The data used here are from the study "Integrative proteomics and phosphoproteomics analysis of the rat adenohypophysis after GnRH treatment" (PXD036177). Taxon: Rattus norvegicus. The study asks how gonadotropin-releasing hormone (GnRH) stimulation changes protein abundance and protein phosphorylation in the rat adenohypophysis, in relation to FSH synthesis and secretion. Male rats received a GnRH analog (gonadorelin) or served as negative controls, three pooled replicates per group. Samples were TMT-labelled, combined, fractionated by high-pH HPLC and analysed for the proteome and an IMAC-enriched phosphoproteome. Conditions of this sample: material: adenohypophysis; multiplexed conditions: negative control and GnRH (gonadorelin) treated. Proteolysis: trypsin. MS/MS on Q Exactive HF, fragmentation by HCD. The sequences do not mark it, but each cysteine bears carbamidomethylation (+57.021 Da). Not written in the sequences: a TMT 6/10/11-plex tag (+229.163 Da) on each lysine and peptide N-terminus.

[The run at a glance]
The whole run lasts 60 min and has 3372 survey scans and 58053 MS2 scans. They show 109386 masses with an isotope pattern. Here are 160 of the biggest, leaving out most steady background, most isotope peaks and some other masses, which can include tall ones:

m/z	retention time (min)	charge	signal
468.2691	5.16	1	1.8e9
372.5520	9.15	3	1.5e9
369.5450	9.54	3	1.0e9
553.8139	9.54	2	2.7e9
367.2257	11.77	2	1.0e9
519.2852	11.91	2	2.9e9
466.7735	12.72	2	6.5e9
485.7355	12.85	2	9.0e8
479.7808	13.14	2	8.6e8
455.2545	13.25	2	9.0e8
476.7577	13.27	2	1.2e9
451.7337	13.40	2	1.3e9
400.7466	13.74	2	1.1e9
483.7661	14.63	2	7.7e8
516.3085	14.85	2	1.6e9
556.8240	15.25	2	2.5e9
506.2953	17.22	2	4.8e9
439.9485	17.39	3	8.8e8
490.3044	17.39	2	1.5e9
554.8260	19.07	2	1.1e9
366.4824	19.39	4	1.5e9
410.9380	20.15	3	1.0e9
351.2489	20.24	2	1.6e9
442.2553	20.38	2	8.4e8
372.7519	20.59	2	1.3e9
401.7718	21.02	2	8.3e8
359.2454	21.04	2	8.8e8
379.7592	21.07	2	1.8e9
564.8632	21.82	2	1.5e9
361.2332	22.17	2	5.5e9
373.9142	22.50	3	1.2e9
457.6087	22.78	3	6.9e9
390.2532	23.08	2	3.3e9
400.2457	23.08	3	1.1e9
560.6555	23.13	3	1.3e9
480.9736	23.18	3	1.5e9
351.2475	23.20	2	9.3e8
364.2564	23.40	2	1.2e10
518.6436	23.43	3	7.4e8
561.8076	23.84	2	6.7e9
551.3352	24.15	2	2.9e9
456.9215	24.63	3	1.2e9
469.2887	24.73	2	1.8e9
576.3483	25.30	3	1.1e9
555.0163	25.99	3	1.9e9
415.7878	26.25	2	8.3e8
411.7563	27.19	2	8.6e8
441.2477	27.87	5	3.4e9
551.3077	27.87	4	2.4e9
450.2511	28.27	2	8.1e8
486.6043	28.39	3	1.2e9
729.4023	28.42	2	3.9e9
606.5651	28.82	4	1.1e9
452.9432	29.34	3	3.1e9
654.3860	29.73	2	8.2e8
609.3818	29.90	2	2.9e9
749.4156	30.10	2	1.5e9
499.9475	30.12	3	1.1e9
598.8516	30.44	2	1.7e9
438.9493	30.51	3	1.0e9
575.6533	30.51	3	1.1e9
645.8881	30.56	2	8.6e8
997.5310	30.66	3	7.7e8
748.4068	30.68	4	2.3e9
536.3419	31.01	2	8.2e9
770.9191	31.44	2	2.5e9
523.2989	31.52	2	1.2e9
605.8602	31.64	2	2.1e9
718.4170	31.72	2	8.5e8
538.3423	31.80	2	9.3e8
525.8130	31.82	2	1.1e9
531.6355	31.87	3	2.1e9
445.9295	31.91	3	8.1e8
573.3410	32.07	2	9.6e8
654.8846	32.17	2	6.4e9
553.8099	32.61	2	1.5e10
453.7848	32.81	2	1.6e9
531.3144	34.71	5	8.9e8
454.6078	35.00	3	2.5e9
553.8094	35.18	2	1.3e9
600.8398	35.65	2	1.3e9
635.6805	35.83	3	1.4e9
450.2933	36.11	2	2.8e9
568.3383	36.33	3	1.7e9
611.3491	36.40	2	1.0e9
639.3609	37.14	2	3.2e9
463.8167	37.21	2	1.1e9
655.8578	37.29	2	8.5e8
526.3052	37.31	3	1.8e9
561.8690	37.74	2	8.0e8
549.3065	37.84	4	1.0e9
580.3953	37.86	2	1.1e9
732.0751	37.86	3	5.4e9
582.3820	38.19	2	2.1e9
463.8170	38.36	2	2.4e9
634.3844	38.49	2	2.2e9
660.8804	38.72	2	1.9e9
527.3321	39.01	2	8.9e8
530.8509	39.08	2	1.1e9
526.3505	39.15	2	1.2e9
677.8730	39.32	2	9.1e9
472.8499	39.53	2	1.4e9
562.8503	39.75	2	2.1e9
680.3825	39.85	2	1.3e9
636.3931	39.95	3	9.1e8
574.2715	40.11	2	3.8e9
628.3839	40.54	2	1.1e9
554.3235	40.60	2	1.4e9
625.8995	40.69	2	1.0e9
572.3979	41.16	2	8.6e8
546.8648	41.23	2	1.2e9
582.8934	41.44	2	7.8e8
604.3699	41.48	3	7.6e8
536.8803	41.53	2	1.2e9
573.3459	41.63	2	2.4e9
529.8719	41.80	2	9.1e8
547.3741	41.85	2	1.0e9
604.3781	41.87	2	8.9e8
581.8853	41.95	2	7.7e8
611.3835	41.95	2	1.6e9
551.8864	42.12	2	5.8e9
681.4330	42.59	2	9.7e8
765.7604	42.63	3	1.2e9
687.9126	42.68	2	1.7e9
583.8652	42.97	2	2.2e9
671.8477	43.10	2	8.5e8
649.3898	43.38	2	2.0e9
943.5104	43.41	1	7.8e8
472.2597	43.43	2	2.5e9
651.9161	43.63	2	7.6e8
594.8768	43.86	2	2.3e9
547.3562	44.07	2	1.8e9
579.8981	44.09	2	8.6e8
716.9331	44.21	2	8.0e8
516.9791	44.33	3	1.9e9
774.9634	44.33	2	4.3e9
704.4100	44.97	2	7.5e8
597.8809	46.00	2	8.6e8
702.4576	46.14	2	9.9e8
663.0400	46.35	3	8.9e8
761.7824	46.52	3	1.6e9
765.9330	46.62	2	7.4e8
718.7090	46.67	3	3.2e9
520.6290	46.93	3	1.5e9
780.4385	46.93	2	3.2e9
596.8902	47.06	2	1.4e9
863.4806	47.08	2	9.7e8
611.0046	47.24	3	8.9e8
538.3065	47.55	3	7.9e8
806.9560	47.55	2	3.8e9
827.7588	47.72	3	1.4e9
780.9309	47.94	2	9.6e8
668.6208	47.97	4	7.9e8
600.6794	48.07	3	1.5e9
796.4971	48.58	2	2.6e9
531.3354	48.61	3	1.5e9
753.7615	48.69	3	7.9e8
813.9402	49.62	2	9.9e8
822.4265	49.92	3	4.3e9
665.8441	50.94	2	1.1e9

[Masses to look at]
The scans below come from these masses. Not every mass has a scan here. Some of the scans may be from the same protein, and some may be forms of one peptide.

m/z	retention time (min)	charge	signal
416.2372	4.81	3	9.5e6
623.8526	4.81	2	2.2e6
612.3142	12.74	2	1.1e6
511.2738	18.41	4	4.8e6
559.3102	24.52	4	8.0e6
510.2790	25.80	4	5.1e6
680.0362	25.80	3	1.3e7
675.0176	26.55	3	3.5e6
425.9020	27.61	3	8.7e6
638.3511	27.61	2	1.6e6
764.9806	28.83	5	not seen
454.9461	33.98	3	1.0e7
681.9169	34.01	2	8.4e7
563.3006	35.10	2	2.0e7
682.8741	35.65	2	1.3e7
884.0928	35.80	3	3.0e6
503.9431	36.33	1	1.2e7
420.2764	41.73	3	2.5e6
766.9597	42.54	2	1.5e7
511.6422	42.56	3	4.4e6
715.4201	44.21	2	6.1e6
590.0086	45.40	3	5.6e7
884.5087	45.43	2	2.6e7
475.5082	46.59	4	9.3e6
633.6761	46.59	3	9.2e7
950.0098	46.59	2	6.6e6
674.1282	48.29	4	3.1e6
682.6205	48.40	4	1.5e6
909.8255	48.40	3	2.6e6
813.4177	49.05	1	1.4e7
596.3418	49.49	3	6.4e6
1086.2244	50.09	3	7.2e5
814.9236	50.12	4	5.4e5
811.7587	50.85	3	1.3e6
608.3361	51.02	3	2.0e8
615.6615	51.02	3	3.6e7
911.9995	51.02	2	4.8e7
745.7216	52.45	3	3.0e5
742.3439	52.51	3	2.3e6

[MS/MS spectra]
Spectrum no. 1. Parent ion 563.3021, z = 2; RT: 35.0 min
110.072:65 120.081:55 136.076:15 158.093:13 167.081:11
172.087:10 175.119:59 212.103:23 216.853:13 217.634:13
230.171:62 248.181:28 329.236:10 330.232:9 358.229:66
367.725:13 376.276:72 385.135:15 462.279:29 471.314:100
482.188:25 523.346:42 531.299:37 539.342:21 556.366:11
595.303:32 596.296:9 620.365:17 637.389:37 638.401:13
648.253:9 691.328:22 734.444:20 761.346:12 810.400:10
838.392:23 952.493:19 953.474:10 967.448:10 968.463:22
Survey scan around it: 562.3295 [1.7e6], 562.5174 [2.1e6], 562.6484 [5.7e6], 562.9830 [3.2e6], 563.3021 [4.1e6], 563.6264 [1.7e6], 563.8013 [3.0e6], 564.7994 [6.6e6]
Fragment ions:
m/z 175.12: y1 +R
m/z 595.30: y4 +CFL
m/z 531.30: b3 +SVD
m/z 691.33: b4 +C
m/z 838.39: b5 +F
m/z 158.09: y1-NH3
m/z 810.40: a5
m/z 120.08: immonium F
m/z 230.17: intact tag
Candidate: SVDCFLR (high, 95%)
Protein: Syntaxin binding protein 3 (Stxbp3, Q99PV2)

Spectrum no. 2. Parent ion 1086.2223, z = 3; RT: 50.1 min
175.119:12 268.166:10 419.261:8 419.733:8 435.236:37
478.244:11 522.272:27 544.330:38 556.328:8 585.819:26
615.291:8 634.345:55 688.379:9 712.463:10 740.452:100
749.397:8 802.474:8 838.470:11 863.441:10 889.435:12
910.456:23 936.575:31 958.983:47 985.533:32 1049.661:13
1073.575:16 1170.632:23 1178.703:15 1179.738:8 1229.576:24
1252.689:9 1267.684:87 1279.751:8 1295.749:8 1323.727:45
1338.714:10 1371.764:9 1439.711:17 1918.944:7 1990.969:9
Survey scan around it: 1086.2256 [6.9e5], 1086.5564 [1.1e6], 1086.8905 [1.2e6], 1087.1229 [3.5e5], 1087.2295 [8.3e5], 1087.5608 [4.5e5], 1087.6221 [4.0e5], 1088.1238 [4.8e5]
Fragment ions:
m/z 175.12: y1 +R
m/z 435.24: y3 +PY
m/z 522.27: y4 +S
m/z 749.40: y6 +NL
m/z 863.44: y7 +N
m/z 1073.58: y9 +PL
m/z 1170.63: y10 +P
m/z 585.82: y10++
m/z 1267.68: y11 +P
m/z 634.35: y11++
m/z 1338.71: y12 +A
m/z 544.33: b3 +NSL
m/z 740.45: b5 +PV
m/z 936.58: b7 +PV
m/z 1049.66: b8 +L
m/z 1178.70: b9 +E
m/z 1279.75: b10 +T
m/z 1918.94: b15
Candidate: NSLPVPVLETYNSCDAPPPLNNLSPYR (very high, 99%)
Protein: Wiskott-Aldrich syndrome protein family member (Wasf2, Q5FWU0)

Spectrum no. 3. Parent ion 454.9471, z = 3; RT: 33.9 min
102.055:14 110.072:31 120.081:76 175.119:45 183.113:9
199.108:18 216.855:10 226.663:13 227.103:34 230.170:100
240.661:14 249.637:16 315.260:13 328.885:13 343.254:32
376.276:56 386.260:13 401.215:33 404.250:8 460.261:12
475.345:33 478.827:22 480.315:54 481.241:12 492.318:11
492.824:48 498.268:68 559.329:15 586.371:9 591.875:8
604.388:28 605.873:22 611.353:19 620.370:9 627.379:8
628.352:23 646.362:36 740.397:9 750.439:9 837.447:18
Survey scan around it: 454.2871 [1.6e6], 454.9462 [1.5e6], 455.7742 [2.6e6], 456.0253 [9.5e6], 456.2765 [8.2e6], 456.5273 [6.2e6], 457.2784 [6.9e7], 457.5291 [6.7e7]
Fragment ions:
m/z 376.28: y1 +K
m/z 475.35: y2 +V
m/z 604.39: y3 +E
m/z 460.26: b2 +ET
m/z 559.33: b3 +V
m/z 646.36: b4 +S
m/z 586.37: y3-H2O
m/z 628.35: b4-H2O
m/z 102.06: immonium E
m/z 230.17: intact tag
Candidate: ETVSIEVK (very high, 99%)
Protein: Methyl-CpG-binding protein 2 (Mecp2, Q00566)

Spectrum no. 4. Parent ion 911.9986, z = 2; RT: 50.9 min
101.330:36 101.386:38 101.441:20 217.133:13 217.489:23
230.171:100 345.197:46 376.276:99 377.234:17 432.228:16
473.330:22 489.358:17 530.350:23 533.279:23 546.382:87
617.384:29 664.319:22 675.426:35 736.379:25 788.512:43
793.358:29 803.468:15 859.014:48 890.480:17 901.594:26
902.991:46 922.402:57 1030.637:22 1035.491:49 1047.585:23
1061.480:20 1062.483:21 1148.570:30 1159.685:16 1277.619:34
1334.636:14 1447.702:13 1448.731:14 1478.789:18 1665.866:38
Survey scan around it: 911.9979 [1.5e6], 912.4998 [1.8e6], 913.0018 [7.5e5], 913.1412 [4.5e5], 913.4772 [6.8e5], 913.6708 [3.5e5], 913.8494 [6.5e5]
Fragment ions:
m/z 376.28: y1 +K
m/z 489.36: y2 +L
m/z 546.38: y3 +G
m/z 675.43: y4 +E
m/z 788.51: y5 +L
m/z 901.59: y6 +I
m/z 1030.64: y7 +E
m/z 1159.69: y8 +E
m/z 1478.79: y11 +STM
m/z 345.20: b1 +D
m/z 432.23: b2 +S
m/z 533.28: b3 +T
m/z 664.32: b4 +M
m/z 793.36: b5 +E
m/z 922.40: b6 +E
m/z 1035.49: b7 +I
m/z 1148.57: b8 +L
m/z 1277.62: b9 +E
m/z 1334.64: b10 +G
m/z 1447.70: b11 +L
m/z 902.99: parent-H2O++
m/z 230.17: intact tag
Candidate: DSTMEEILEGLK (very high, 99%)
Protein: Serine protease inhibitor A3L (Serpina3l, P05544)

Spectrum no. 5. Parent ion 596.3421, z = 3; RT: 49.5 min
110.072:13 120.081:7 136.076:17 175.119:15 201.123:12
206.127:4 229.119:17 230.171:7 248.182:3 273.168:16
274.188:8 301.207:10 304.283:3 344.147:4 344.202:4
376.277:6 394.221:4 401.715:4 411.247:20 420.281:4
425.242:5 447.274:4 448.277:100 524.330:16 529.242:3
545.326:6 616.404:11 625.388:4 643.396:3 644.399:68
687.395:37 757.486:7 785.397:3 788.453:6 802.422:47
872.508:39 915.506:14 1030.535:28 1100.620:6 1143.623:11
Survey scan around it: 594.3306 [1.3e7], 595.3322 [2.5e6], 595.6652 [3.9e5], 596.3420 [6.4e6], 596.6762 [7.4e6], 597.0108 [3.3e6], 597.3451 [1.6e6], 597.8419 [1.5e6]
Fragment ions:
m/z 175.12: y1 +R
m/z 274.19: y2 +V
m/z 411.25: y3 +H
m/z 206.13: y3++
m/z 524.33: y4 +L
m/z 687.40: y5 +Y
m/z 344.20: y5++
m/z 802.42: y6 +D
m/z 401.72: y6++
m/z 915.51: y7 +I
m/z 1030.54: y8 +D
m/z 1143.62: y9 +L
m/z 301.21: b1 +A
m/z 448.28: b2 +F
m/z 545.33: b3 +P
m/z 644.40: b4 +V
m/z 757.49: b5 +L
m/z 872.51: b6 +D
m/z 1100.62: b8 +ID
m/z 394.22: y3-NH3
m/z 785.40: y6-NH3
m/z 420.28: a2
m/z 616.40: a4
m/z 201.12: int LD-CO
m/z 229.12: int LD
m/z 344.15: int DID
m/z 425.24: int PVLD
m/z 529.24: int DYLH
m/z 110.07: immonium H
m/z 120.08: immonium F
m/z 136.08: immonium Y
m/z 230.17: intact tag
Candidate: AFPVLDIDYLHVR (very high, 99%)
Protein: Sodium/hydrogen exchanger 1 (Slc9a1, P26431)

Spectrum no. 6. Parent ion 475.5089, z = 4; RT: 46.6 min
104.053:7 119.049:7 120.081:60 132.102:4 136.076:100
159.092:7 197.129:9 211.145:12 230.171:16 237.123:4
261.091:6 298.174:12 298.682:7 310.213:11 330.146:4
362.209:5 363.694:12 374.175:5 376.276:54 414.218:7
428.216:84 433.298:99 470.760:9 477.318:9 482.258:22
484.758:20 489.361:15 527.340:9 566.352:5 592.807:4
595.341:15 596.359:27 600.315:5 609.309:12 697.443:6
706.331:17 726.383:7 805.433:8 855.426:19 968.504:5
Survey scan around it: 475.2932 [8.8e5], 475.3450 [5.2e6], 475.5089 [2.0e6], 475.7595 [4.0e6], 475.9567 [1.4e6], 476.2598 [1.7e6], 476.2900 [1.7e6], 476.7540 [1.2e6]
Fragment ions:
m/z 376.28: y1 +K
m/z 433.30: y2 +G
m/z 596.36: y3 +Y
m/z 298.68: y3++
m/z 482.26: b2 +DH
m/z 595.34: b3 +I
m/z 298.17: b3++
m/z 726.38: b4 +M
m/z 363.69: b4++
m/z 855.43: b5 +E
m/z 428.22: b5++
m/z 968.50: b6 +I
m/z 484.76: b6++
m/z 592.81: b8-H2O++
m/z 261.09: int ME
m/z 374.18: int IME
m/z 104.05: immonium M
m/z 120.08: immonium F
m/z 136.08: immonium Y
m/z 230.17: intact tag
Candidate: DHIMEIFSTYGK (very high, 99%)
Protein: RNA-binding protein with serine-rich domain 1 (Rnps1, Q6AYK1)

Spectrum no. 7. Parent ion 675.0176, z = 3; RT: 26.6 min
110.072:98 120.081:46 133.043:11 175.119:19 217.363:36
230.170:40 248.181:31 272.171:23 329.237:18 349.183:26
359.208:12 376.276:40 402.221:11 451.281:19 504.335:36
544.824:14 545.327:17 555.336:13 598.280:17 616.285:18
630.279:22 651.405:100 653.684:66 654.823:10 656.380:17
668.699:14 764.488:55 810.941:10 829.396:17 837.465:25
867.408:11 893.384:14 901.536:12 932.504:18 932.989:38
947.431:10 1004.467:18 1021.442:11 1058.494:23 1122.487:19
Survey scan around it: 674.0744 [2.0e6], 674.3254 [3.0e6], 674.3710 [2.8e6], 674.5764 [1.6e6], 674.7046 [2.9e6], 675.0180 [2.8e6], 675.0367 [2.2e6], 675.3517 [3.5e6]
Fragment ions:
m/z 376.28: y1 +K
m/z 504.34: y2 +Q
m/z 651.41: y3 +F
m/z 764.49: y4 +L
m/z 901.54: y5 +H
m/z 451.28: y5++
m/z 359.21: b1 +E
m/z 893.38: b6
m/z 1021.44: b7 +Q
m/z 1122.49: b8 +T
m/z 630.28: b9++ +H
m/z 616.29: b3-H2O
m/z 1058.49: b8-CH4SO
m/z 653.68: parent-CH4SO+++
m/z 110.07: immonium H
m/z 120.08: immonium F
m/z 230.17: intact tag
Candidate: EQM[+15.9949]GSDQTHLFQK (very high, 99%)
Protein: AVL9 cell migration associated (Avl9, A0ABK0LC07)

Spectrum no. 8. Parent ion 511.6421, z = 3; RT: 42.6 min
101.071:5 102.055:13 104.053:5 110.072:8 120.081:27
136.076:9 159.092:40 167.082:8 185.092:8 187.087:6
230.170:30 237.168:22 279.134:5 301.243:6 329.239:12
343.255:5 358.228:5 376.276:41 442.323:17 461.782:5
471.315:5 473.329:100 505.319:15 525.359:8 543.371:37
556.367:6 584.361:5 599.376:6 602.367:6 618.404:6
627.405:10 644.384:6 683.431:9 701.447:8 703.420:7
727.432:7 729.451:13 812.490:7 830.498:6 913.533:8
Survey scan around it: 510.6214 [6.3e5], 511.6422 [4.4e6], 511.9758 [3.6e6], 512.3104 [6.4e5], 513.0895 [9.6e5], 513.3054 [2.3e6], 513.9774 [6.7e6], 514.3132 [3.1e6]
Fragment ions:
m/z 376.28: y1 +K
m/z 473.33: y2 +P
m/z 237.17: y2++
m/z 602.37: y3 +E
m/z 703.42: y4 +T
m/z 329.24: b1 +V
m/z 442.32: b2 +I
m/z 543.37: b3 +T
m/z 729.45: b4 +W
m/z 830.50: b5 +T
m/z 584.36: y3-H2O
m/z 525.36: b3-H2O
m/z 812.49: b5-H2O
m/z 913.53: b6-H2O
m/z 301.24: a1
m/z 102.06: immonium E
m/z 159.09: immonium W
m/z 230.17: intact tag
Candidate: VITWTTEPK (very high, 99%)
Protein: CLIP-associating protein 2 (Clasp2, Q99JD4)

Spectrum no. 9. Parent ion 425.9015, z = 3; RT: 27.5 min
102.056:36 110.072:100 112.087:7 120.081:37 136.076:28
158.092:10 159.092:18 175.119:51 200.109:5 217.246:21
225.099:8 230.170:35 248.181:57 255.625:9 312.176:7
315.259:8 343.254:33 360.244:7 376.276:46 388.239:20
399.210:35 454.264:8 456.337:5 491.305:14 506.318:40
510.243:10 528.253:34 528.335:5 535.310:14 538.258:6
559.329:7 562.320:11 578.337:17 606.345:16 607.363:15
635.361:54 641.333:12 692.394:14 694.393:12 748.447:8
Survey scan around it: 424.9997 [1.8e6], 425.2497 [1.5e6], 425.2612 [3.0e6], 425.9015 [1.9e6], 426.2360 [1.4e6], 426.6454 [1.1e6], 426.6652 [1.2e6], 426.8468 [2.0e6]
Fragment ions:
m/z 175.12: y1 +R
m/z 312.18: y2 +H
m/z 399.21: y3 +S
m/z 200.11: y3++
m/z 528.25: y4 +E
m/z 641.33: y5 +L
m/z 343.25: b1 +L
m/z 506.32: b2 +Y
m/z 635.36: b3 +E
m/z 748.45: b4 +L
m/z 158.09: y1-NH3
m/z 510.24: y4-H2O
m/z 255.63: y4-H2O++
m/z 315.26: a1
m/z 607.36: a3
m/z 225.10: int SH
m/z 102.06: immonium E
m/z 110.07: immonium H
m/z 112.09: immonium R-NH3
m/z 136.08: immonium Y
m/z 230.17: intact tag
Candidate: LYELESHR (very high, 99%)
Protein: Intraflagellar transport 74 homolog (Chlamydomonas) (Ift74, F7FIM8)

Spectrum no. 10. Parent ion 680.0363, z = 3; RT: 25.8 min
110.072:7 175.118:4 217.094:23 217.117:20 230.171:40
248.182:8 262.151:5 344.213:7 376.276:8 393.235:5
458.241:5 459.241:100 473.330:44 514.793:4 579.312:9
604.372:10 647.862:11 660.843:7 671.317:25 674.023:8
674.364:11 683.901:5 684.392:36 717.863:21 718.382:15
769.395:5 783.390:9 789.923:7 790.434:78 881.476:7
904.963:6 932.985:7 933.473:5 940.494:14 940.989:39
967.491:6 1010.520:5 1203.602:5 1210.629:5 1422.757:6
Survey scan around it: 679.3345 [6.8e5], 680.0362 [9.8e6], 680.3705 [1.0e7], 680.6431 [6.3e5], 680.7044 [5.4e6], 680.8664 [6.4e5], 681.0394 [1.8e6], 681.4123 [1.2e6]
Fragment ions:
m/z 376.28: y1 +K
m/z 473.33: y2 +P
m/z 604.37: y3 +M
m/z 881.48: y5 +YN
m/z 1010.52: y6 +E
m/z 684.39: y7++ +K
m/z 790.43: y9++ +PD
m/z 344.21: b1 +N
m/z 459.24: b2 +D
m/z 671.32: b4 +PD
m/z 514.79: b5++ +K
m/z 579.31: b6++ +E
m/z 660.84: b7++ +Y
m/z 717.86: b8++ +N
m/z 783.39: b9++ +M
m/z 674.02: parent-H2O+++
m/z 674.36: parent-NH3+++
m/z 230.17: intact tag
Candidate: NDPDKEYNMPK (very high, 99%)
Protein: Exocyst complex component 7 (Exoc7, O54922)

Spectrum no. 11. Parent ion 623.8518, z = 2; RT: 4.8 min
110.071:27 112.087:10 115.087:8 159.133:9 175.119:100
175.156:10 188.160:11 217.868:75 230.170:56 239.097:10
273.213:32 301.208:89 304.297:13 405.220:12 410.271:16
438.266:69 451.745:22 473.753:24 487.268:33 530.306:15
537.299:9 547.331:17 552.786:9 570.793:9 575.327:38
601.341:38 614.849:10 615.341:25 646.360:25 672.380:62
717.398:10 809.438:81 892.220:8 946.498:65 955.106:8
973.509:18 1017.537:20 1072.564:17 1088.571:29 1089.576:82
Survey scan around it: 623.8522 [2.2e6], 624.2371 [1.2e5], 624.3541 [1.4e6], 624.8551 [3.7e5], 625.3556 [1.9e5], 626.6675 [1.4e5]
Fragment ions:
m/z 175.12: y1 +R
m/z 530.31: y5
m/z 601.34: y6 +A
m/z 672.38: y7 +A
m/z 809.44: y8 +H
m/z 405.22: y8++
m/z 946.50: y9 +H
m/z 473.75: y9++
m/z 301.21: b1 +A
m/z 438.27: b2 +H
m/z 575.33: b3 +H
m/z 646.36: b4 +A
m/z 717.40: b5 +A
m/z 451.75: b7++ +GQ
m/z 973.51: b8 +A
m/z 487.27: b8++
m/z 273.21: a1
m/z 410.27: a2
m/z 547.33: a3
m/z 614.85: parent-H2O++
m/z 615.34: parent-NH3++
m/z 110.07: immonium H
m/z 112.09: immonium R-NH3
m/z 230.17: intact tag
Candidate: AHHAAGQAVR (very high, 99%)
Protein: CLIP-associating protein 2 (Clasp2, Q99JD4)

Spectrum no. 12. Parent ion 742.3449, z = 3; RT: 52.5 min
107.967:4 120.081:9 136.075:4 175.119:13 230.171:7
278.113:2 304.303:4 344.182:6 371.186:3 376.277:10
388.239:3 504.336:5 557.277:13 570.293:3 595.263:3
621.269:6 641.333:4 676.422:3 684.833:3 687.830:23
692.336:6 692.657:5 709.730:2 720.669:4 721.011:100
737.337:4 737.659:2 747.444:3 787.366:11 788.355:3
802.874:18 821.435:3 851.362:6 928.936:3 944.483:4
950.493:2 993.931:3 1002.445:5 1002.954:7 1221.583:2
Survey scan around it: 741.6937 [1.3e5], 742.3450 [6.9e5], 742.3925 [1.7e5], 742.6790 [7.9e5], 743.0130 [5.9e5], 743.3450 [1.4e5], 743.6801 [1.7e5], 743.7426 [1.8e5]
Fragment ions:
m/z 175.12: y1 +R
m/z 595.26: y5
m/z 821.44: y7 +LL
m/z 687.83: y12++
m/z 802.87: y14++ +TE
m/z 621.27: b3 +M[+15.9949]ED
m/z 851.36: b5 +TE
m/z 557.28: b3-CH4SO
m/z 787.37: b5-CH4SO
m/z 721.01: parent-CH4SO+++
m/z 120.08: immonium F
m/z 230.17: intact tag
Candidate: M[+15.9949]EDTEPFSAELLSAMMR + a sodium ion in place of a proton (+21.982 Da) (site open) (low, 40%) / none of these (low, 60%)
Protein: Guanine nucleotide-binding protein G(o) subunit alpha (Gnao1, P59215), if the peptide is right

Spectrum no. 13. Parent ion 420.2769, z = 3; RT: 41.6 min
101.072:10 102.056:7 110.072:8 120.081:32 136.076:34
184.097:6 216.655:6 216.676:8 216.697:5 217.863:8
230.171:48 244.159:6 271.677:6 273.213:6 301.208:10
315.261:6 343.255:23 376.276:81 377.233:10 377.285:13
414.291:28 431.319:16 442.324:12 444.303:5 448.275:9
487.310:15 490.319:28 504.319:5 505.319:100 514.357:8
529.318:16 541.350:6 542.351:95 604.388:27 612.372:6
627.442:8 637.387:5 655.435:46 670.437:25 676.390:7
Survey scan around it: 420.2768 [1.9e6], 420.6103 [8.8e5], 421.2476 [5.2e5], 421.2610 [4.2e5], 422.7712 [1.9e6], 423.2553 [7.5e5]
Fragment ions:
m/z 376.28: y1 +K
m/z 505.32: y2 +E
m/z 604.39: y3 +V
m/z 343.26: b1 +L
m/z 414.29: b2 +A
m/z 542.35: b3 +Q
m/z 655.44: b4 +L
m/z 487.31: y2-H2O
m/z 244.16: y2-H2O++
m/z 315.26: a1
m/z 514.36: a3
m/z 627.44: a4
m/z 101.07: immonium Q
m/z 102.06: immonium E
m/z 230.17: intact tag
Candidate: LAQLVEK (very high, 99%)
Protein: Syntaxin binding protein 3 (Stxbp3, Q99PV2)

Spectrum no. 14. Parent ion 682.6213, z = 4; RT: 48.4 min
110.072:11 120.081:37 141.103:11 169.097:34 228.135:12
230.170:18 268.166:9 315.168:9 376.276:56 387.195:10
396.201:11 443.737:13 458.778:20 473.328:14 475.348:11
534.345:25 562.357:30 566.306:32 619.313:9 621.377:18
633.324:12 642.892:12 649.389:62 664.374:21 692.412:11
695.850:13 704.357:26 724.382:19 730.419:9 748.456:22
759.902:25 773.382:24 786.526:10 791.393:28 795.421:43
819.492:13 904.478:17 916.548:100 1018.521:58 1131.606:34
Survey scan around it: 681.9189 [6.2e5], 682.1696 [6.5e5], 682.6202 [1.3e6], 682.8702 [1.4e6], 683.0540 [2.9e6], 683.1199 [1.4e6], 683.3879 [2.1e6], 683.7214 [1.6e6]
Fragment ions:
m/z 376.28: y1 +K
m/z 534.35: y3 +GT
m/z 621.38: y4 +S
m/z 692.41: y5 +A
m/z 730.42: b5
m/z 619.31: b10++
m/z 724.38: b12++ +PL
m/z 759.90: b13++ +A
m/z 795.42: b14++ +A
m/z 1018.52: b18++
m/z 110.07: immonium H
m/z 120.08: immonium F
m/z 230.17: intact tag
Candidate: AANMIPAHDSPLAALAFDASGTK (high, 90%)
Protein: WD repeat domain phosphoinositide-interacting protein 2 (Wipi2, Q6AY57)

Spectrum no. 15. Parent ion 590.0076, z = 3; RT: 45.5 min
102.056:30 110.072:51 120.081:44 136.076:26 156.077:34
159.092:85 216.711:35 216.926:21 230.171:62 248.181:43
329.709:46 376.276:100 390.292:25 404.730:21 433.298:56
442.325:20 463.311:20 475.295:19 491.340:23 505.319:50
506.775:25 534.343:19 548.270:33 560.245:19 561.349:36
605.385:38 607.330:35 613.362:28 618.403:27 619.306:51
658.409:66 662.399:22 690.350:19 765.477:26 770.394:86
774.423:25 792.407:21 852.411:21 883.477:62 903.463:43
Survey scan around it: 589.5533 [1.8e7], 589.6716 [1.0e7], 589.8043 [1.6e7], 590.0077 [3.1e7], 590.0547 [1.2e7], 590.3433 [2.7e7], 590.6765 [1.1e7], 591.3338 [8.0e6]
Fragment ions:
m/z 376.28: y1 +K
m/z 433.30: y2 +G
m/z 658.41: y4 +PQ
m/z 329.71: y4++
m/z 607.33: b3 +YDV
m/z 770.39: b4 +Y
m/z 883.48: b5 +L
m/z 136.08: immonium Y
m/z 230.17: intact tag
Candidate: YDVYLINPQGK (very high, 99%)
Protein: Methyl-CpG-binding protein 2 (Mecp2, Q00566)

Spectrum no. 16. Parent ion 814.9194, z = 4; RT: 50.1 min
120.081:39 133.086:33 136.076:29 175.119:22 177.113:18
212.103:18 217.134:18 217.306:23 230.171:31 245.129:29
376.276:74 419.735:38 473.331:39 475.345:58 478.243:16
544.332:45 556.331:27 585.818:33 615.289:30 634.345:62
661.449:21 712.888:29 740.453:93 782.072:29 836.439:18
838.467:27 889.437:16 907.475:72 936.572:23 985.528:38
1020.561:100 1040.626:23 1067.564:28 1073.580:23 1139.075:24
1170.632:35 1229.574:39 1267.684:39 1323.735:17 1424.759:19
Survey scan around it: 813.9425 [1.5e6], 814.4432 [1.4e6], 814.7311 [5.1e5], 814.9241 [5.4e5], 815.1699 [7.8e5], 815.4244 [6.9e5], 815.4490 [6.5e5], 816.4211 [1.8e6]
Same neutral mass as scan 2, in a different charge state and at about the same time. Shared peaks include that scan's b5, b7, y1, y9, y10, y10++, y11 and y11++.
Fragment ions:
m/z 175.12: y1 +R
m/z 1073.58: y9
m/z 1170.63: y10 +P
m/z 585.82: y10++
m/z 1267.68: y11 +P
m/z 634.35: y11++
m/z 544.33: b3 +NSL
m/z 740.45: b5 +PV
m/z 936.57: b7 +PV
m/z 136.08: immonium Y
m/z 230.17: intact tag
Candidate: NSLPVPVLETYNSCDAPPPLNNLSPYR (high, 90%)
Protein: Wiskott-Aldrich syndrome protein family member (Wasf2, Q5FWU0)

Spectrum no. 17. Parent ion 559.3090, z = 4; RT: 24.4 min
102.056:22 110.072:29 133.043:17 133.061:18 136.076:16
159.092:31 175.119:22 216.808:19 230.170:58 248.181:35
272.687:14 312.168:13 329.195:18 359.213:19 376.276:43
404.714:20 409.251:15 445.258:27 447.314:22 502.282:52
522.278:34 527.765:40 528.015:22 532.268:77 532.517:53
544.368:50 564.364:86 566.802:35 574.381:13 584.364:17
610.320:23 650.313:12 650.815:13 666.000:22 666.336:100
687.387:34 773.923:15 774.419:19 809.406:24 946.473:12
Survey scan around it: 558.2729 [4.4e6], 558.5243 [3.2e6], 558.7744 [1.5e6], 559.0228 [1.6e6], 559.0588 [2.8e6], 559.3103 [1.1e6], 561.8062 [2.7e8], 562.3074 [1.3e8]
Fragment ions:
m/z 376.28: y1 +K
m/z 447.31: y2 +A
m/z 544.37: y3 +P
m/z 272.69: y3++
m/z 564.36: y6++ +PKE
m/z 773.92: y10++
m/z 445.26: b3 +AGS
m/z 687.39: b5 +LE
m/z 774.42: b6 +S
m/z 946.47: b8 +DG
m/z 584.36: int PKE
m/z 102.06: immonium E
m/z 133.04: immonium C(cam)
m/z 230.17: intact tag
Candidate: AGSLESDGCPKEPAK selected as M+1 (very high, 99%)
Protein: Methyl-CpG-binding protein 2 (Mecp2, Q00566)

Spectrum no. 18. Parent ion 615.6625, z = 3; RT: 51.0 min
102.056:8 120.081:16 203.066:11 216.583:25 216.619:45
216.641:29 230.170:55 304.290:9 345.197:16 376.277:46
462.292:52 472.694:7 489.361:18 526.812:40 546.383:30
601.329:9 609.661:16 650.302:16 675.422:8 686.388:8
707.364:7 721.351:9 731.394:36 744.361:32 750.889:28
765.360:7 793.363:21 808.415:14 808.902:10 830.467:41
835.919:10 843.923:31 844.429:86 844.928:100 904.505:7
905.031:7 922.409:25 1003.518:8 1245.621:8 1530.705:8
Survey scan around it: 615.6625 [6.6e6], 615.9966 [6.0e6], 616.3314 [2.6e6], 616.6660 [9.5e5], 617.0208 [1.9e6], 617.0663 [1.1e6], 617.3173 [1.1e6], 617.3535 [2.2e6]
Against scan 4, the neutral mass is about 21.98 Da heavier. Shared peaks include scan 4's b1, b5, b6, y1, y2 and y3.
Fragment ions:
m/z 376.28: y1 +K
m/z 489.36: y2 +L
m/z 546.38: y3 +G
m/z 462.29: y6++ +ILE[+21.9819]
m/z 526.81: y7++ +E
m/z 750.89: y11++
m/z 345.20: b1 +D
m/z 793.36: b5
m/z 922.41: b6 +E
m/z 609.66: parent-H2O+++
m/z 102.06: immonium E
m/z 230.17: intact tag
Candidate: DSTMEEILEGLK, carrying a sodium ion in place of a proton (+21.982 Da) at an undetermined site (high, 90%)
Protein: Serine protease inhibitor A3L (Serpina3l, P05544)

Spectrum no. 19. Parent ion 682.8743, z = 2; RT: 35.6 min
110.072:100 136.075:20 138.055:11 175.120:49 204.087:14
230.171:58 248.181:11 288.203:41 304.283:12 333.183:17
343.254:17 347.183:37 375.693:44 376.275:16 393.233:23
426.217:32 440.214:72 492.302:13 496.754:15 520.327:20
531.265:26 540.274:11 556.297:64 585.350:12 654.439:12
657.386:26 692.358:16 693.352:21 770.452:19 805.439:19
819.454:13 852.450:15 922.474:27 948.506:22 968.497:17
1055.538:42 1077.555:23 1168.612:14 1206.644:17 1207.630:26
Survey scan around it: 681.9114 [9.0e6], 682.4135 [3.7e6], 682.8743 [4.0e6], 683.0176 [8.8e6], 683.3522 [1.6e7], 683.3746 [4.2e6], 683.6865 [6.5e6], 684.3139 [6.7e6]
Fragment ions:
m/z 175.12: y1 +R
m/z 288.20: y2 +I
m/z 343.25: b1 +I
m/z 585.35: b3 +NQ
m/z 819.45: b5 +FS
m/z 948.51: b6 +E
m/z 1077.56: b7 +E
m/z 230.17: intact tag
Candidate: INQFSEEIR (very high, 98%)
Protein: Intraflagellar transport 74 homolog (Chlamydomonas) (Ift74, F7FIM8)

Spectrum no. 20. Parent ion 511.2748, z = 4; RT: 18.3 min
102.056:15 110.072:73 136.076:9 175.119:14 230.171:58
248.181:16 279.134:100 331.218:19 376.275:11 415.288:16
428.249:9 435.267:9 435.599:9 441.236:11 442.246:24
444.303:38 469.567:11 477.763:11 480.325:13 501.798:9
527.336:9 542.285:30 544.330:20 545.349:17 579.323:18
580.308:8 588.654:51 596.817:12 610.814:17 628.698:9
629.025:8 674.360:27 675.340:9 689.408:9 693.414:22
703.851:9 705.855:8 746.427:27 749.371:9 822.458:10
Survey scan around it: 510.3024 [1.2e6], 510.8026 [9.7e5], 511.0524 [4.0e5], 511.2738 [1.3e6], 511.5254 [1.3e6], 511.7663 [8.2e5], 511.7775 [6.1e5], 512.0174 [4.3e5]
Fragment ions:
m/z 279.13: y2 +PY
m/z 693.41: y4 +GK
m/z 822.46: y5 +E
m/z 580.31: y8++ +AEH
m/z 705.86: y11++ +GGH
m/z 749.37: y12++ +S
m/z 331.22: b1 +T
m/z 444.30: b2 +L
m/z 545.35: b3 +T
m/z 689.41: b5 +SG
m/z 746.43: b6 +G
m/z 442.25: b7++ +H
m/z 477.76: b8++ +A
m/z 542.29: b9++ +E
m/z 610.81: b10++ +H
m/z 675.34: b11++ +E
m/z 703.85: b12++ +G
m/z 469.57: b12+++
m/z 588.65: b13+++ +K
m/z 527.34: b3-H2O
m/z 415.29: int GK
m/z 544.33: int EGK
m/z 102.06: immonium E
m/z 110.07: immonium H
m/z 136.08: immonium Y
m/z 230.17: intact tag
Candidate: TLTSGGHAEHEGKPY (very high, 99%)
Protein: Cysteine-rich protein 1 (Crip1, P63255)

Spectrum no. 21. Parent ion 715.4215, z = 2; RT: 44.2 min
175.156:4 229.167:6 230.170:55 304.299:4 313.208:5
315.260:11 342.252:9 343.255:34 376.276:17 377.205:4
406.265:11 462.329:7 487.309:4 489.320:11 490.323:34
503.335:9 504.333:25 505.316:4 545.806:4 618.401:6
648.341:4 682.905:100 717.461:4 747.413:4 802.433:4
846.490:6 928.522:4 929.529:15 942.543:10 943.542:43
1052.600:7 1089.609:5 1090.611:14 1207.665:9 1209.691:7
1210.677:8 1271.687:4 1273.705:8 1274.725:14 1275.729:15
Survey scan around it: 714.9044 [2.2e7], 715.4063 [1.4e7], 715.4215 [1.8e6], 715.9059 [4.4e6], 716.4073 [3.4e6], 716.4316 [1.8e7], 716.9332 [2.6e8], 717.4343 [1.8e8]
Fragment ions: none
Candidate: unknown

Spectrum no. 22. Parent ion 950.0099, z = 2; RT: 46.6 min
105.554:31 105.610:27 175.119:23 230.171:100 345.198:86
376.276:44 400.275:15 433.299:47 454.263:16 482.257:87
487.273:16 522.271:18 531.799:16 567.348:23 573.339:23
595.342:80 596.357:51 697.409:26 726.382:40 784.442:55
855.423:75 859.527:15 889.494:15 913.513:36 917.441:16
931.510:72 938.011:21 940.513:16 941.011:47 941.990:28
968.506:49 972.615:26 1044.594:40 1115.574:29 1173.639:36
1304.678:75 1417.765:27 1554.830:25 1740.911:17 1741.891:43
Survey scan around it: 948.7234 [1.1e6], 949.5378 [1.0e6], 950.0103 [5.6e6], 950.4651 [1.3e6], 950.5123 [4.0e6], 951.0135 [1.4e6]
The same neutral mass as scan 6, at another charge and at about the same time. Recurring here: that scan's b2, b3, b4, b5, b6, y1, y2 and y3.
Fragment ions:
m/z 376.28: y1 +K
m/z 433.30: y2 +G
m/z 596.36: y3 +Y
m/z 697.41: y4 +T
m/z 784.44: y5 +S
m/z 931.51: y6 +F
m/z 1044.59: y7 +I
m/z 1173.64: y8 +E
m/z 1304.68: y9 +M
m/z 1417.77: y10 +I
m/z 1554.83: y11 +H
m/z 345.20: b1 +D
m/z 482.26: b2 +H
m/z 595.34: b3 +I
m/z 726.38: b4 +M
m/z 855.42: b5 +E
m/z 968.51: b6 +I
m/z 1115.57: b7 +F
m/z 454.26: a2
m/z 567.35: a3
m/z 940.51: a6
m/z 941.01: parent-H2O++
m/z 230.17: intact tag
Candidate: DHIMEIFSTYGK (very high, 99%)
Protein: RNA-binding protein with serine-rich domain 1 (Rnps1, Q6AYK1)

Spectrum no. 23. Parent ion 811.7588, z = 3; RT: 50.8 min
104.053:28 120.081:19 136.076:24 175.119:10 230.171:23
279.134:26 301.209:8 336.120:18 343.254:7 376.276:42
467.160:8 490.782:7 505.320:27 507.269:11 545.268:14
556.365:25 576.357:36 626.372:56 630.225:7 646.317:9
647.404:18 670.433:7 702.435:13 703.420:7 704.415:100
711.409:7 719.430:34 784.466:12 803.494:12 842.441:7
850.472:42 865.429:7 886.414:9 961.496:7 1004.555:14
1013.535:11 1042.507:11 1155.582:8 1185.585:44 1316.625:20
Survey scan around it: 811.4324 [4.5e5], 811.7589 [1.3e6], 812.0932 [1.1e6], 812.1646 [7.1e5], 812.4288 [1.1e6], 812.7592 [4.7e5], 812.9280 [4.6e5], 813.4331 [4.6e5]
Fragment ions:
m/z 376.28: y1 +K
m/z 505.32: y2 +E
m/z 576.36: y3 +A
m/z 704.42: y5 +GA
m/z 1004.56: y8 +SNV
m/z 556.37: b3 +NLV
m/z 719.43: b4 +Y
m/z 850.47: b5 +M
m/z 1013.54: b6 +Y
m/z 1185.59: b8 +GD
m/z 1316.63: b9 +M
m/z 336.12: int YGD
m/z 467.16: int MYGD
m/z 104.05: immonium M
m/z 136.08: immonium Y
m/z 230.17: intact tag
Candidate: NLVYMYGDMLSNVGAAEK (very high, 98%)
Protein: Antigen peptide transporter 2 (Tap2, P36372)

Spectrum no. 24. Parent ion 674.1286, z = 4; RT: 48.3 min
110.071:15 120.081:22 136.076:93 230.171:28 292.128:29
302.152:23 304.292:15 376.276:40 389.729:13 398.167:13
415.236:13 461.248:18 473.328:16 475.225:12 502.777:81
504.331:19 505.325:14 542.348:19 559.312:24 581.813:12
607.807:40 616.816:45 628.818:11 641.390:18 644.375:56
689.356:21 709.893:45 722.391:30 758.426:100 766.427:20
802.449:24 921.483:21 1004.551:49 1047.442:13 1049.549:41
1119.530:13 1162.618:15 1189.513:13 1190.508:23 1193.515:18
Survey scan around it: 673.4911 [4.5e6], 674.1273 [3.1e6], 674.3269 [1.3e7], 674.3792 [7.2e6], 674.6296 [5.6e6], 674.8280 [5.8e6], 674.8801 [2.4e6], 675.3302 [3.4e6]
Fragment ions:
m/z 376.28: y1 +K
m/z 504.33: y2 +Q
m/z 641.39: y3 +H
m/z 389.73: y4++ +H
m/z 1004.55: y6 +PE
m/z 502.78: y6++
m/z 559.31: y7++ +I
m/z 644.38: y9++ +GI
m/z 709.89: y10++ +M
m/z 766.43: y11++ +L
m/z 542.35: b3 +LAQ
m/z 758.43: b5 +SE
m/z 921.48: b6 +Y
m/z 1049.55: b7 +Q
m/z 1162.62: b8 +L
m/z 292.13: int YQ
m/z 302.15: int LMG
m/z 415.24: int LLMG
m/z 110.07: immonium H
m/z 136.08: immonium Y
m/z 230.17: intact tag
Candidate: LAQSEYQLLMGIIPEHHQK (very high, 99%)
Protein: Exocyst complex component 7 (Exoc7, O54922)

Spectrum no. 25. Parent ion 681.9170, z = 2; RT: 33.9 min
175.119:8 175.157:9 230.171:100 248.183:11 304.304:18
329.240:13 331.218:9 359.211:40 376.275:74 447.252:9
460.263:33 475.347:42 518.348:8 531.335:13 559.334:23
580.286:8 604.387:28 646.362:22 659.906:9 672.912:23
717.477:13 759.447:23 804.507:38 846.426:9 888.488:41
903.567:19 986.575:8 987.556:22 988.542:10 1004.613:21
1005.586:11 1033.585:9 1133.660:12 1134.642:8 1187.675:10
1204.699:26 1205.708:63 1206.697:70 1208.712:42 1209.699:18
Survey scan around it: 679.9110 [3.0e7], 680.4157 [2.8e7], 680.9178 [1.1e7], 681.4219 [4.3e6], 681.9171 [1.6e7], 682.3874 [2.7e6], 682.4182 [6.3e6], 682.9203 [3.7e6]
Same neutral mass as scan 3, in a different charge state and at about the same time. Recurring here: scan 3's b2, b3, b4, y1, y2 and y3.
Fragment ions:
m/z 376.28: y1 +K
m/z 475.35: y2 +V
m/z 604.39: y3 +E
m/z 717.48: y4 +I
m/z 804.51: y5 +S
m/z 903.57: y6 +V
m/z 1004.61: y7 +T
m/z 359.21: b1 +E
m/z 460.26: b2 +T
m/z 559.33: b3 +V
m/z 646.36: b4 +S
m/z 759.45: b5 +I
m/z 888.49: b6 +E
m/z 987.56: b7 +V
m/z 331.22: a1
m/z 531.34: a3
m/z 672.91: parent-H2O++
m/z 230.17: intact tag
Candidate: ETVSIEVK (very high, 99%)
Protein: Methyl-CpG-binding protein 2 (Mecp2, Q00566)

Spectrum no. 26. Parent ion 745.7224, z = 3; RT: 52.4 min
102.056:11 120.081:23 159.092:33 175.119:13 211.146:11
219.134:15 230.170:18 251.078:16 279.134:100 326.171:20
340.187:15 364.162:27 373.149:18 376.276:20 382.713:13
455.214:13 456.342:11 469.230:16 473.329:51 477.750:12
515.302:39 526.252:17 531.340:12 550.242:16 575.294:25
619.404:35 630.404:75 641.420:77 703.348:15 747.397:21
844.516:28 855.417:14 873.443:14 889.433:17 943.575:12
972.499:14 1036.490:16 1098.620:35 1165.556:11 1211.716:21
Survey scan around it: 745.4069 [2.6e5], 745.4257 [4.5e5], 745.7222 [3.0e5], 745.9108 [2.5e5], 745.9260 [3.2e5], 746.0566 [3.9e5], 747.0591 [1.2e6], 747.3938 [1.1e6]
Fragment ions:
m/z 219.13: y2 +LS
m/z 515.30: b3 +GEV
m/z 873.44: b6 +PCT
m/z 972.50: b7 +V
m/z 855.42: b6-H2O
m/z 102.06: immonium E
m/z 120.08: immonium F
m/z 230.17: intact tag
Candidate: GEVPCTVTTAFPLDEAVLS (low, 60%) / none of these (low, 40%)
Protein: ATP synthase peripheral stalk subunit OSCP, mitochondrial (Atp5po, Q06647), if the peptide is right

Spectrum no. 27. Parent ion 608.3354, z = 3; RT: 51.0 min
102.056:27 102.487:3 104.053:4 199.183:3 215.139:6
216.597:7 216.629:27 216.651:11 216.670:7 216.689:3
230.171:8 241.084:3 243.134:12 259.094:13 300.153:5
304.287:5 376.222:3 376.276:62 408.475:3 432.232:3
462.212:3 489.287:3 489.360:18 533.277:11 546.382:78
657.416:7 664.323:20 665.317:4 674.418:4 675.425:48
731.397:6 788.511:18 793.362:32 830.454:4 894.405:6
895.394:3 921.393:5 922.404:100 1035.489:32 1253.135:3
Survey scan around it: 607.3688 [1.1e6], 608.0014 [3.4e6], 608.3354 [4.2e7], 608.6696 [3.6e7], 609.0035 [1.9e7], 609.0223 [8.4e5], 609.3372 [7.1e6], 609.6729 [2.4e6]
Same neutral mass as scan 4, at another charge and at about the same time. Recurring here: scan 4's b5, b6, b7, y1, y2, y3, y4 and y5.
Fragment ions:
m/z 376.28: y1 +K
m/z 489.36: y2 +L
m/z 546.38: y3 +G
m/z 675.43: y4 +E
m/z 788.51: y5 +L
m/z 432.23: b2 +DS
m/z 533.28: b3 +T
m/z 664.32: b4 +M
m/z 793.36: b5 +E
m/z 922.40: b6 +E
m/z 1035.49: b7 +I
m/z 657.42: y4-H2O
m/z 731.40: y11-NH3++
m/z 894.41: a6
m/z 215.14: int EI-CO
m/z 241.08: int EE-H2O
m/z 243.13: int EI
m/z 259.09: int EE
m/z 300.15: int LEG
m/z 102.06: immonium E
m/z 104.05: immonium M
m/z 230.17: intact tag
Candidate: DSTMEEILEGLK (very high, 99%)
Protein: Serine protease inhibitor A3L (Serpina3l, P05544)

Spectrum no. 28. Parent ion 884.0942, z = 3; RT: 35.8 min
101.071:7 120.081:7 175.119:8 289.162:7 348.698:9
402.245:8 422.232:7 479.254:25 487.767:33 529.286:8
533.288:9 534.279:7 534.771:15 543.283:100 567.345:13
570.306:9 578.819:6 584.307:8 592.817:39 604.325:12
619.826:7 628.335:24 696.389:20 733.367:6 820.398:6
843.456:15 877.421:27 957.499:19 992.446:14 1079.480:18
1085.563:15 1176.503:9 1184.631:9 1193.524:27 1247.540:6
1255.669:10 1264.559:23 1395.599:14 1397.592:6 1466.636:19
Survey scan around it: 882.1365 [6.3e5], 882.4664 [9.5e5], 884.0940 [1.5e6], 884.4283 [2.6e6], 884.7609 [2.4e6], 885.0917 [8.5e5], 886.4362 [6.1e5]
Fragment ions:
m/z 175.12: y1 +R
m/z 289.16: y2 +N
m/z 402.25: y3 +L
m/z 533.29: y4 +M
m/z 604.33: y5 +A
m/z 733.37: y6 +E
m/z 820.40: y7 +S
m/z 877.42: y8 +G
m/z 992.45: y9 +D
m/z 1079.48: y10 +S
m/z 1193.52: y11 +N
m/z 1264.56: y12 +A
m/z 1395.60: y13 +M
m/z 1466.64: y14 +A
m/z 567.35: b3 +HTV
m/z 696.39: b4 +E
m/z 348.70: b4++
m/z 843.46: b5 +F
m/z 422.23: b5++
m/z 957.50: b6 +N
m/z 479.25: b6++
m/z 1085.56: b7 +Q
m/z 543.28: b7++
m/z 1184.63: b8 +V
m/z 592.82: b8++
m/z 1255.67: b9 +A
m/z 628.34: b9++
m/z 1176.50: y11-NH3
m/z 1247.54: y12-NH3
m/z 534.28: b7-H2O++
m/z 534.77: b7-NH3++
m/z 584.31: b8-NH3++
m/z 619.83: b9-NH3++
m/z 101.07: immonium Q
m/z 120.08: immonium F
Candidate: HTVEFNQVAMANSDGSEAMLNR (very high, 99%)
Protein: poly(A)-specific ribonuclease (Cnot6l, A0A8I6AL98)

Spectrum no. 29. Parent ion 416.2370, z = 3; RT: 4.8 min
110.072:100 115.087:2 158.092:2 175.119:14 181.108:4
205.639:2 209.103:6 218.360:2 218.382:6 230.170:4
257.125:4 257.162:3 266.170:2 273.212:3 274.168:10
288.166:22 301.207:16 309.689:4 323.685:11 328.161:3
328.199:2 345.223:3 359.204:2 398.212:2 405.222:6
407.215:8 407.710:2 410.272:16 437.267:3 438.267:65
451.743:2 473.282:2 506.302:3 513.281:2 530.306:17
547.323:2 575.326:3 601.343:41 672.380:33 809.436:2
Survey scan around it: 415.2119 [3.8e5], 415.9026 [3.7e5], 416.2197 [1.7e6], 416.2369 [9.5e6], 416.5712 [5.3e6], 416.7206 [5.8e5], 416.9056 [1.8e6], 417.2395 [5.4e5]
Same neutral mass as scan 11, at another charge and at about the same time. Recurring here: that scan's b3, b7++, y1, y5, y6, y7, y8 and y8++.
Fragment ions:
m/z 175.12: y1 +R
m/z 345.22: y3 +AV
m/z 473.28: y4 +Q
m/z 530.31: y5 +G
m/z 601.34: y6 +A
m/z 672.38: y7 +A
m/z 809.44: y8 +H
m/z 405.22: y8++
m/z 301.21: b1 +A
m/z 438.27: b2 +H
m/z 575.33: b3 +H
m/z 288.17: b3++
m/z 323.69: b4++ +A
m/z 359.20: b5++ +A
m/z 451.74: b7++ +GQ
m/z 158.09: y1-NH3
m/z 257.16: y2-NH3
m/z 328.20: y3-NH3
m/z 513.28: y5-NH3
m/z 273.21: a1
m/z 410.27: a2
m/z 181.11: int HA-CO
m/z 209.10: int HA
m/z 257.13: int AGQ
m/z 328.16: int AAGQ
m/z 110.07: immonium H
m/z 230.17: intact tag
Candidate: AHHAAGQAVR (very high, 99%)
Protein: CLIP-associating protein 2 (Clasp2, Q99JD4)

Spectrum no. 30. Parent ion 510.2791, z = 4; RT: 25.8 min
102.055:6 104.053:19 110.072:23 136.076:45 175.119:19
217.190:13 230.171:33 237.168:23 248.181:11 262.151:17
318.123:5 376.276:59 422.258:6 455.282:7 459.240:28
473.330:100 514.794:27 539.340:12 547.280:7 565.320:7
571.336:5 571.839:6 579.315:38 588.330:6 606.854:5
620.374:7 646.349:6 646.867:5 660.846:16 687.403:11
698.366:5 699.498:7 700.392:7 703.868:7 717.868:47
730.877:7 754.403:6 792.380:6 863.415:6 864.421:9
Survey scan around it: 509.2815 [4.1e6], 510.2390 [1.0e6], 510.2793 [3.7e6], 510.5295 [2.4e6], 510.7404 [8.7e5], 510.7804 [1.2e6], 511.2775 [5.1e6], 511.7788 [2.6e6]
The same neutral mass as scan 10, at another charge and at about the same time. The peaks in common include that scan's b2, b5++, b6++, b7++, b8++, y1 and y2.
Fragment ions:
m/z 376.28: y1 +K
m/z 473.33: y2 +P
m/z 237.17: y2++
m/z 459.24: b2 +ND
m/z 514.79: b5++ +PDK
m/z 579.32: b6++ +E
m/z 660.85: b7++ +Y
m/z 717.87: b8++ +N
m/z 102.06: immonium E
m/z 104.05: immonium M
m/z 136.08: immonium Y
m/z 230.17: intact tag
Candidate: NDPDKEYNMPK (very high, 99%)
Protein: Exocyst complex component 7 (Exoc7, O54922)

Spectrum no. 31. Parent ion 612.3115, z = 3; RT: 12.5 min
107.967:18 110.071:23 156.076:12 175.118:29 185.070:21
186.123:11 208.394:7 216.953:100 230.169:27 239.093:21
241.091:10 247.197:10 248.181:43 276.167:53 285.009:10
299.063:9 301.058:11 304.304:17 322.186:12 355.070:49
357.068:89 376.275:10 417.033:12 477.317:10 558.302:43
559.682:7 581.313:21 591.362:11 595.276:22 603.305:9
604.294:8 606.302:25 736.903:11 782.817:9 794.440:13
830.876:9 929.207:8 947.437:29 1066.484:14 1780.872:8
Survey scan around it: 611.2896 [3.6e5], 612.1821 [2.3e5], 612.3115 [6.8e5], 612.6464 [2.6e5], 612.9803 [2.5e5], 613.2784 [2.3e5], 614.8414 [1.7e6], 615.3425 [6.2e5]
Fragment ions: none
Candidate: unassigned

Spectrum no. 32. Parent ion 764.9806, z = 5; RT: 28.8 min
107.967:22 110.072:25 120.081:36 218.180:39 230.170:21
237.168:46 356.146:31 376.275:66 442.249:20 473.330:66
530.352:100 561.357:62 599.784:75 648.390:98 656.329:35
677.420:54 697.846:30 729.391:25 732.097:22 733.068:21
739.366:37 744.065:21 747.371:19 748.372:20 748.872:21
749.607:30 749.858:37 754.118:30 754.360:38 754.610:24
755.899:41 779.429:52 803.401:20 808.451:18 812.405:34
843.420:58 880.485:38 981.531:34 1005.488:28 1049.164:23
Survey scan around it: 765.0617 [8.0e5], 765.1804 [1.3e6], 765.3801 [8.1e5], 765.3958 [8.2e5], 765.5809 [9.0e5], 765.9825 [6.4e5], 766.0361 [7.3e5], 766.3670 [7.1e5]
Fragment ions:
m/z 376.28: y1 +K
m/z 473.33: y2 +P
m/z 237.17: y2++
m/z 530.35: y3 +G
m/z 677.42: y4 +F
m/z 442.25: b7++
m/z 812.41: b18+++
m/z 110.07: immonium H
m/z 120.08: immonium F
m/z 230.17: intact tag
Candidate: TLTSGGHAEHEGKPYCNHPCYSAMFGPK (high, 90%)
Protein: Cysteine-rich protein 1 (Crip1, P63255)

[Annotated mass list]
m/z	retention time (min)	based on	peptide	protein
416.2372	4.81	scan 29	AHHAAGQAVR	Clasp2
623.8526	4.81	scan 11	AHHAAGQAVR	Clasp2
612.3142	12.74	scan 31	not assigned	-
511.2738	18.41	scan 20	TLTSGGHAEHEGKPY	Crip1
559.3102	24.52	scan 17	AGSLESDGCPKEPAK selected as M+1	Mecp2
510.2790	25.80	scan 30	NDPDKEYNMPK	Exoc7
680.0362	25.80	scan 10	NDPDKEYNMPK	Exoc7
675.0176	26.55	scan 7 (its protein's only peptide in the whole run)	EQM[+15.9949]GSDQTHLFQK	Avl9 (rests on one peptide)
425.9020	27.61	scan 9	LYELESHR	Ift74
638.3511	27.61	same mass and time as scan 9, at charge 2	LYELESHR	Ift74
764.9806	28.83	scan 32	TLTSGGHAEHEGKPYCNHPCYSAMFGPK	Crip1
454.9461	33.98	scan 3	ETVSIEVK	Mecp2
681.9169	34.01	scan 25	ETVSIEVK	Mecp2
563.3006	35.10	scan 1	SVDCFLR	Stxbp3
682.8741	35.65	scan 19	INQFSEEIR	Ift74
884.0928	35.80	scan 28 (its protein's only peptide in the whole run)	HTVEFNQVAMANSDGSEAMLNR	Cnot6l (rests on one peptide)
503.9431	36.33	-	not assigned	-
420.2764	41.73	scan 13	LAQLVEK	Stxbp3
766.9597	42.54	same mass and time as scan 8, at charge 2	VITWTTEPK	Clasp2
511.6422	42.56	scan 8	VITWTTEPK	Clasp2
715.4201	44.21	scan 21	not assigned	-
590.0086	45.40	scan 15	YDVYLINPQGK	Mecp2
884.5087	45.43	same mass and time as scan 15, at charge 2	YDVYLINPQGK	Mecp2
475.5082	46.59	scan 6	DHIMEIFSTYGK	Rnps1
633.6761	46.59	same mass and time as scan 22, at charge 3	DHIMEIFSTYGK	Rnps1
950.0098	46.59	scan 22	DHIMEIFSTYGK	Rnps1
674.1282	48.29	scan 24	LAQSEYQLLMGIIPEHHQK	Exoc7
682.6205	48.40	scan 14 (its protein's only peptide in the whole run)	AANMIPAHDSPLAALAFDASGTK	Wipi2 (rests on one peptide)
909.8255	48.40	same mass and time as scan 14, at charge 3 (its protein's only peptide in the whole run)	AANMIPAHDSPLAALAFDASGTK	Wipi2 (rests on one peptide)
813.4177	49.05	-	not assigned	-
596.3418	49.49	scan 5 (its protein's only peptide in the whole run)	AFPVLDIDYLHVR	Slc9a1 (rests on one peptide)
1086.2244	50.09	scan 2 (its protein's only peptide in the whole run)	NSLPVPVLETYNSCDAPPPLNNLSPYR	Wasf2 (rests on one peptide)
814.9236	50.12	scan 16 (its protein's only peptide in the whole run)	NSLPVPVLETYNSCDAPPPLNNLSPYR	Wasf2 (rests on one peptide)
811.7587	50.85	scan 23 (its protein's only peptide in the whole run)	NLVYMYGDMLSNVGAAEK	Tap2 (rests on one peptide)
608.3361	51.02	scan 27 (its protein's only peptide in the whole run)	DSTMEEILEGLK	Serpina3l (rests on one peptide)
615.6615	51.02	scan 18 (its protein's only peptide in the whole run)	DSTMEEILEGLK plus a sodium ion in place of a proton (+21.982 Da), site not determined	Serpina3l (rests on one peptide)
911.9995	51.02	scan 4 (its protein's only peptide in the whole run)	DSTMEEILEGLK	Serpina3l (rests on one peptide)
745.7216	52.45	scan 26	GEVPCTVTTAFPLDEAVLS (uncertain)	Atp5po, if the peptide is right
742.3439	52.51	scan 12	M[+15.9949]EDTEPFSAELLSAMMR and a sodium ion in place of a proton (+21.982 Da), position not fixed by the fragments (only a guess)	Gnao1, if the peptide is right

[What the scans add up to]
- Scans 1 and 13: 2 peptides of Syntaxin binding protein 3 (Stxbp3, Q99PV2). These scans cover residues 87-93 and 207-213 of its 593 residues.
- Scans 3, 15, 17 and 25: 3 peptides of Methyl-CpG-binding protein 2 (Mecp2, Q00566). These scans cover residues 120-130, 310-317 and 419-433 of its 492 residues.
- Scans 8, 11 and 29: 2 peptides of CLIP-associating protein 2 (Clasp2, Q99JD4). These scans cover residues 388-397 and 817-825 of its 1286 residues.
- Scans 9 and 19: 2 peptides of Intraflagellar transport 74 homolog (Chlamydomonas) (Ift74, F7FIM8). These scans cover residues 281-288 and 333-341 of its 600 residues.
- Scans 10, 24 and 30: 2 peptides of Exocyst complex component 7 (Exoc7, O54922). These scans cover residues 292-310 and 403-413 of its 653 residues.
- Scans 20 and 32: 2 peptides of Cysteine-rich protein 1 (Crip1, P63255). These scans cover residues 37-64 of its 77 residues.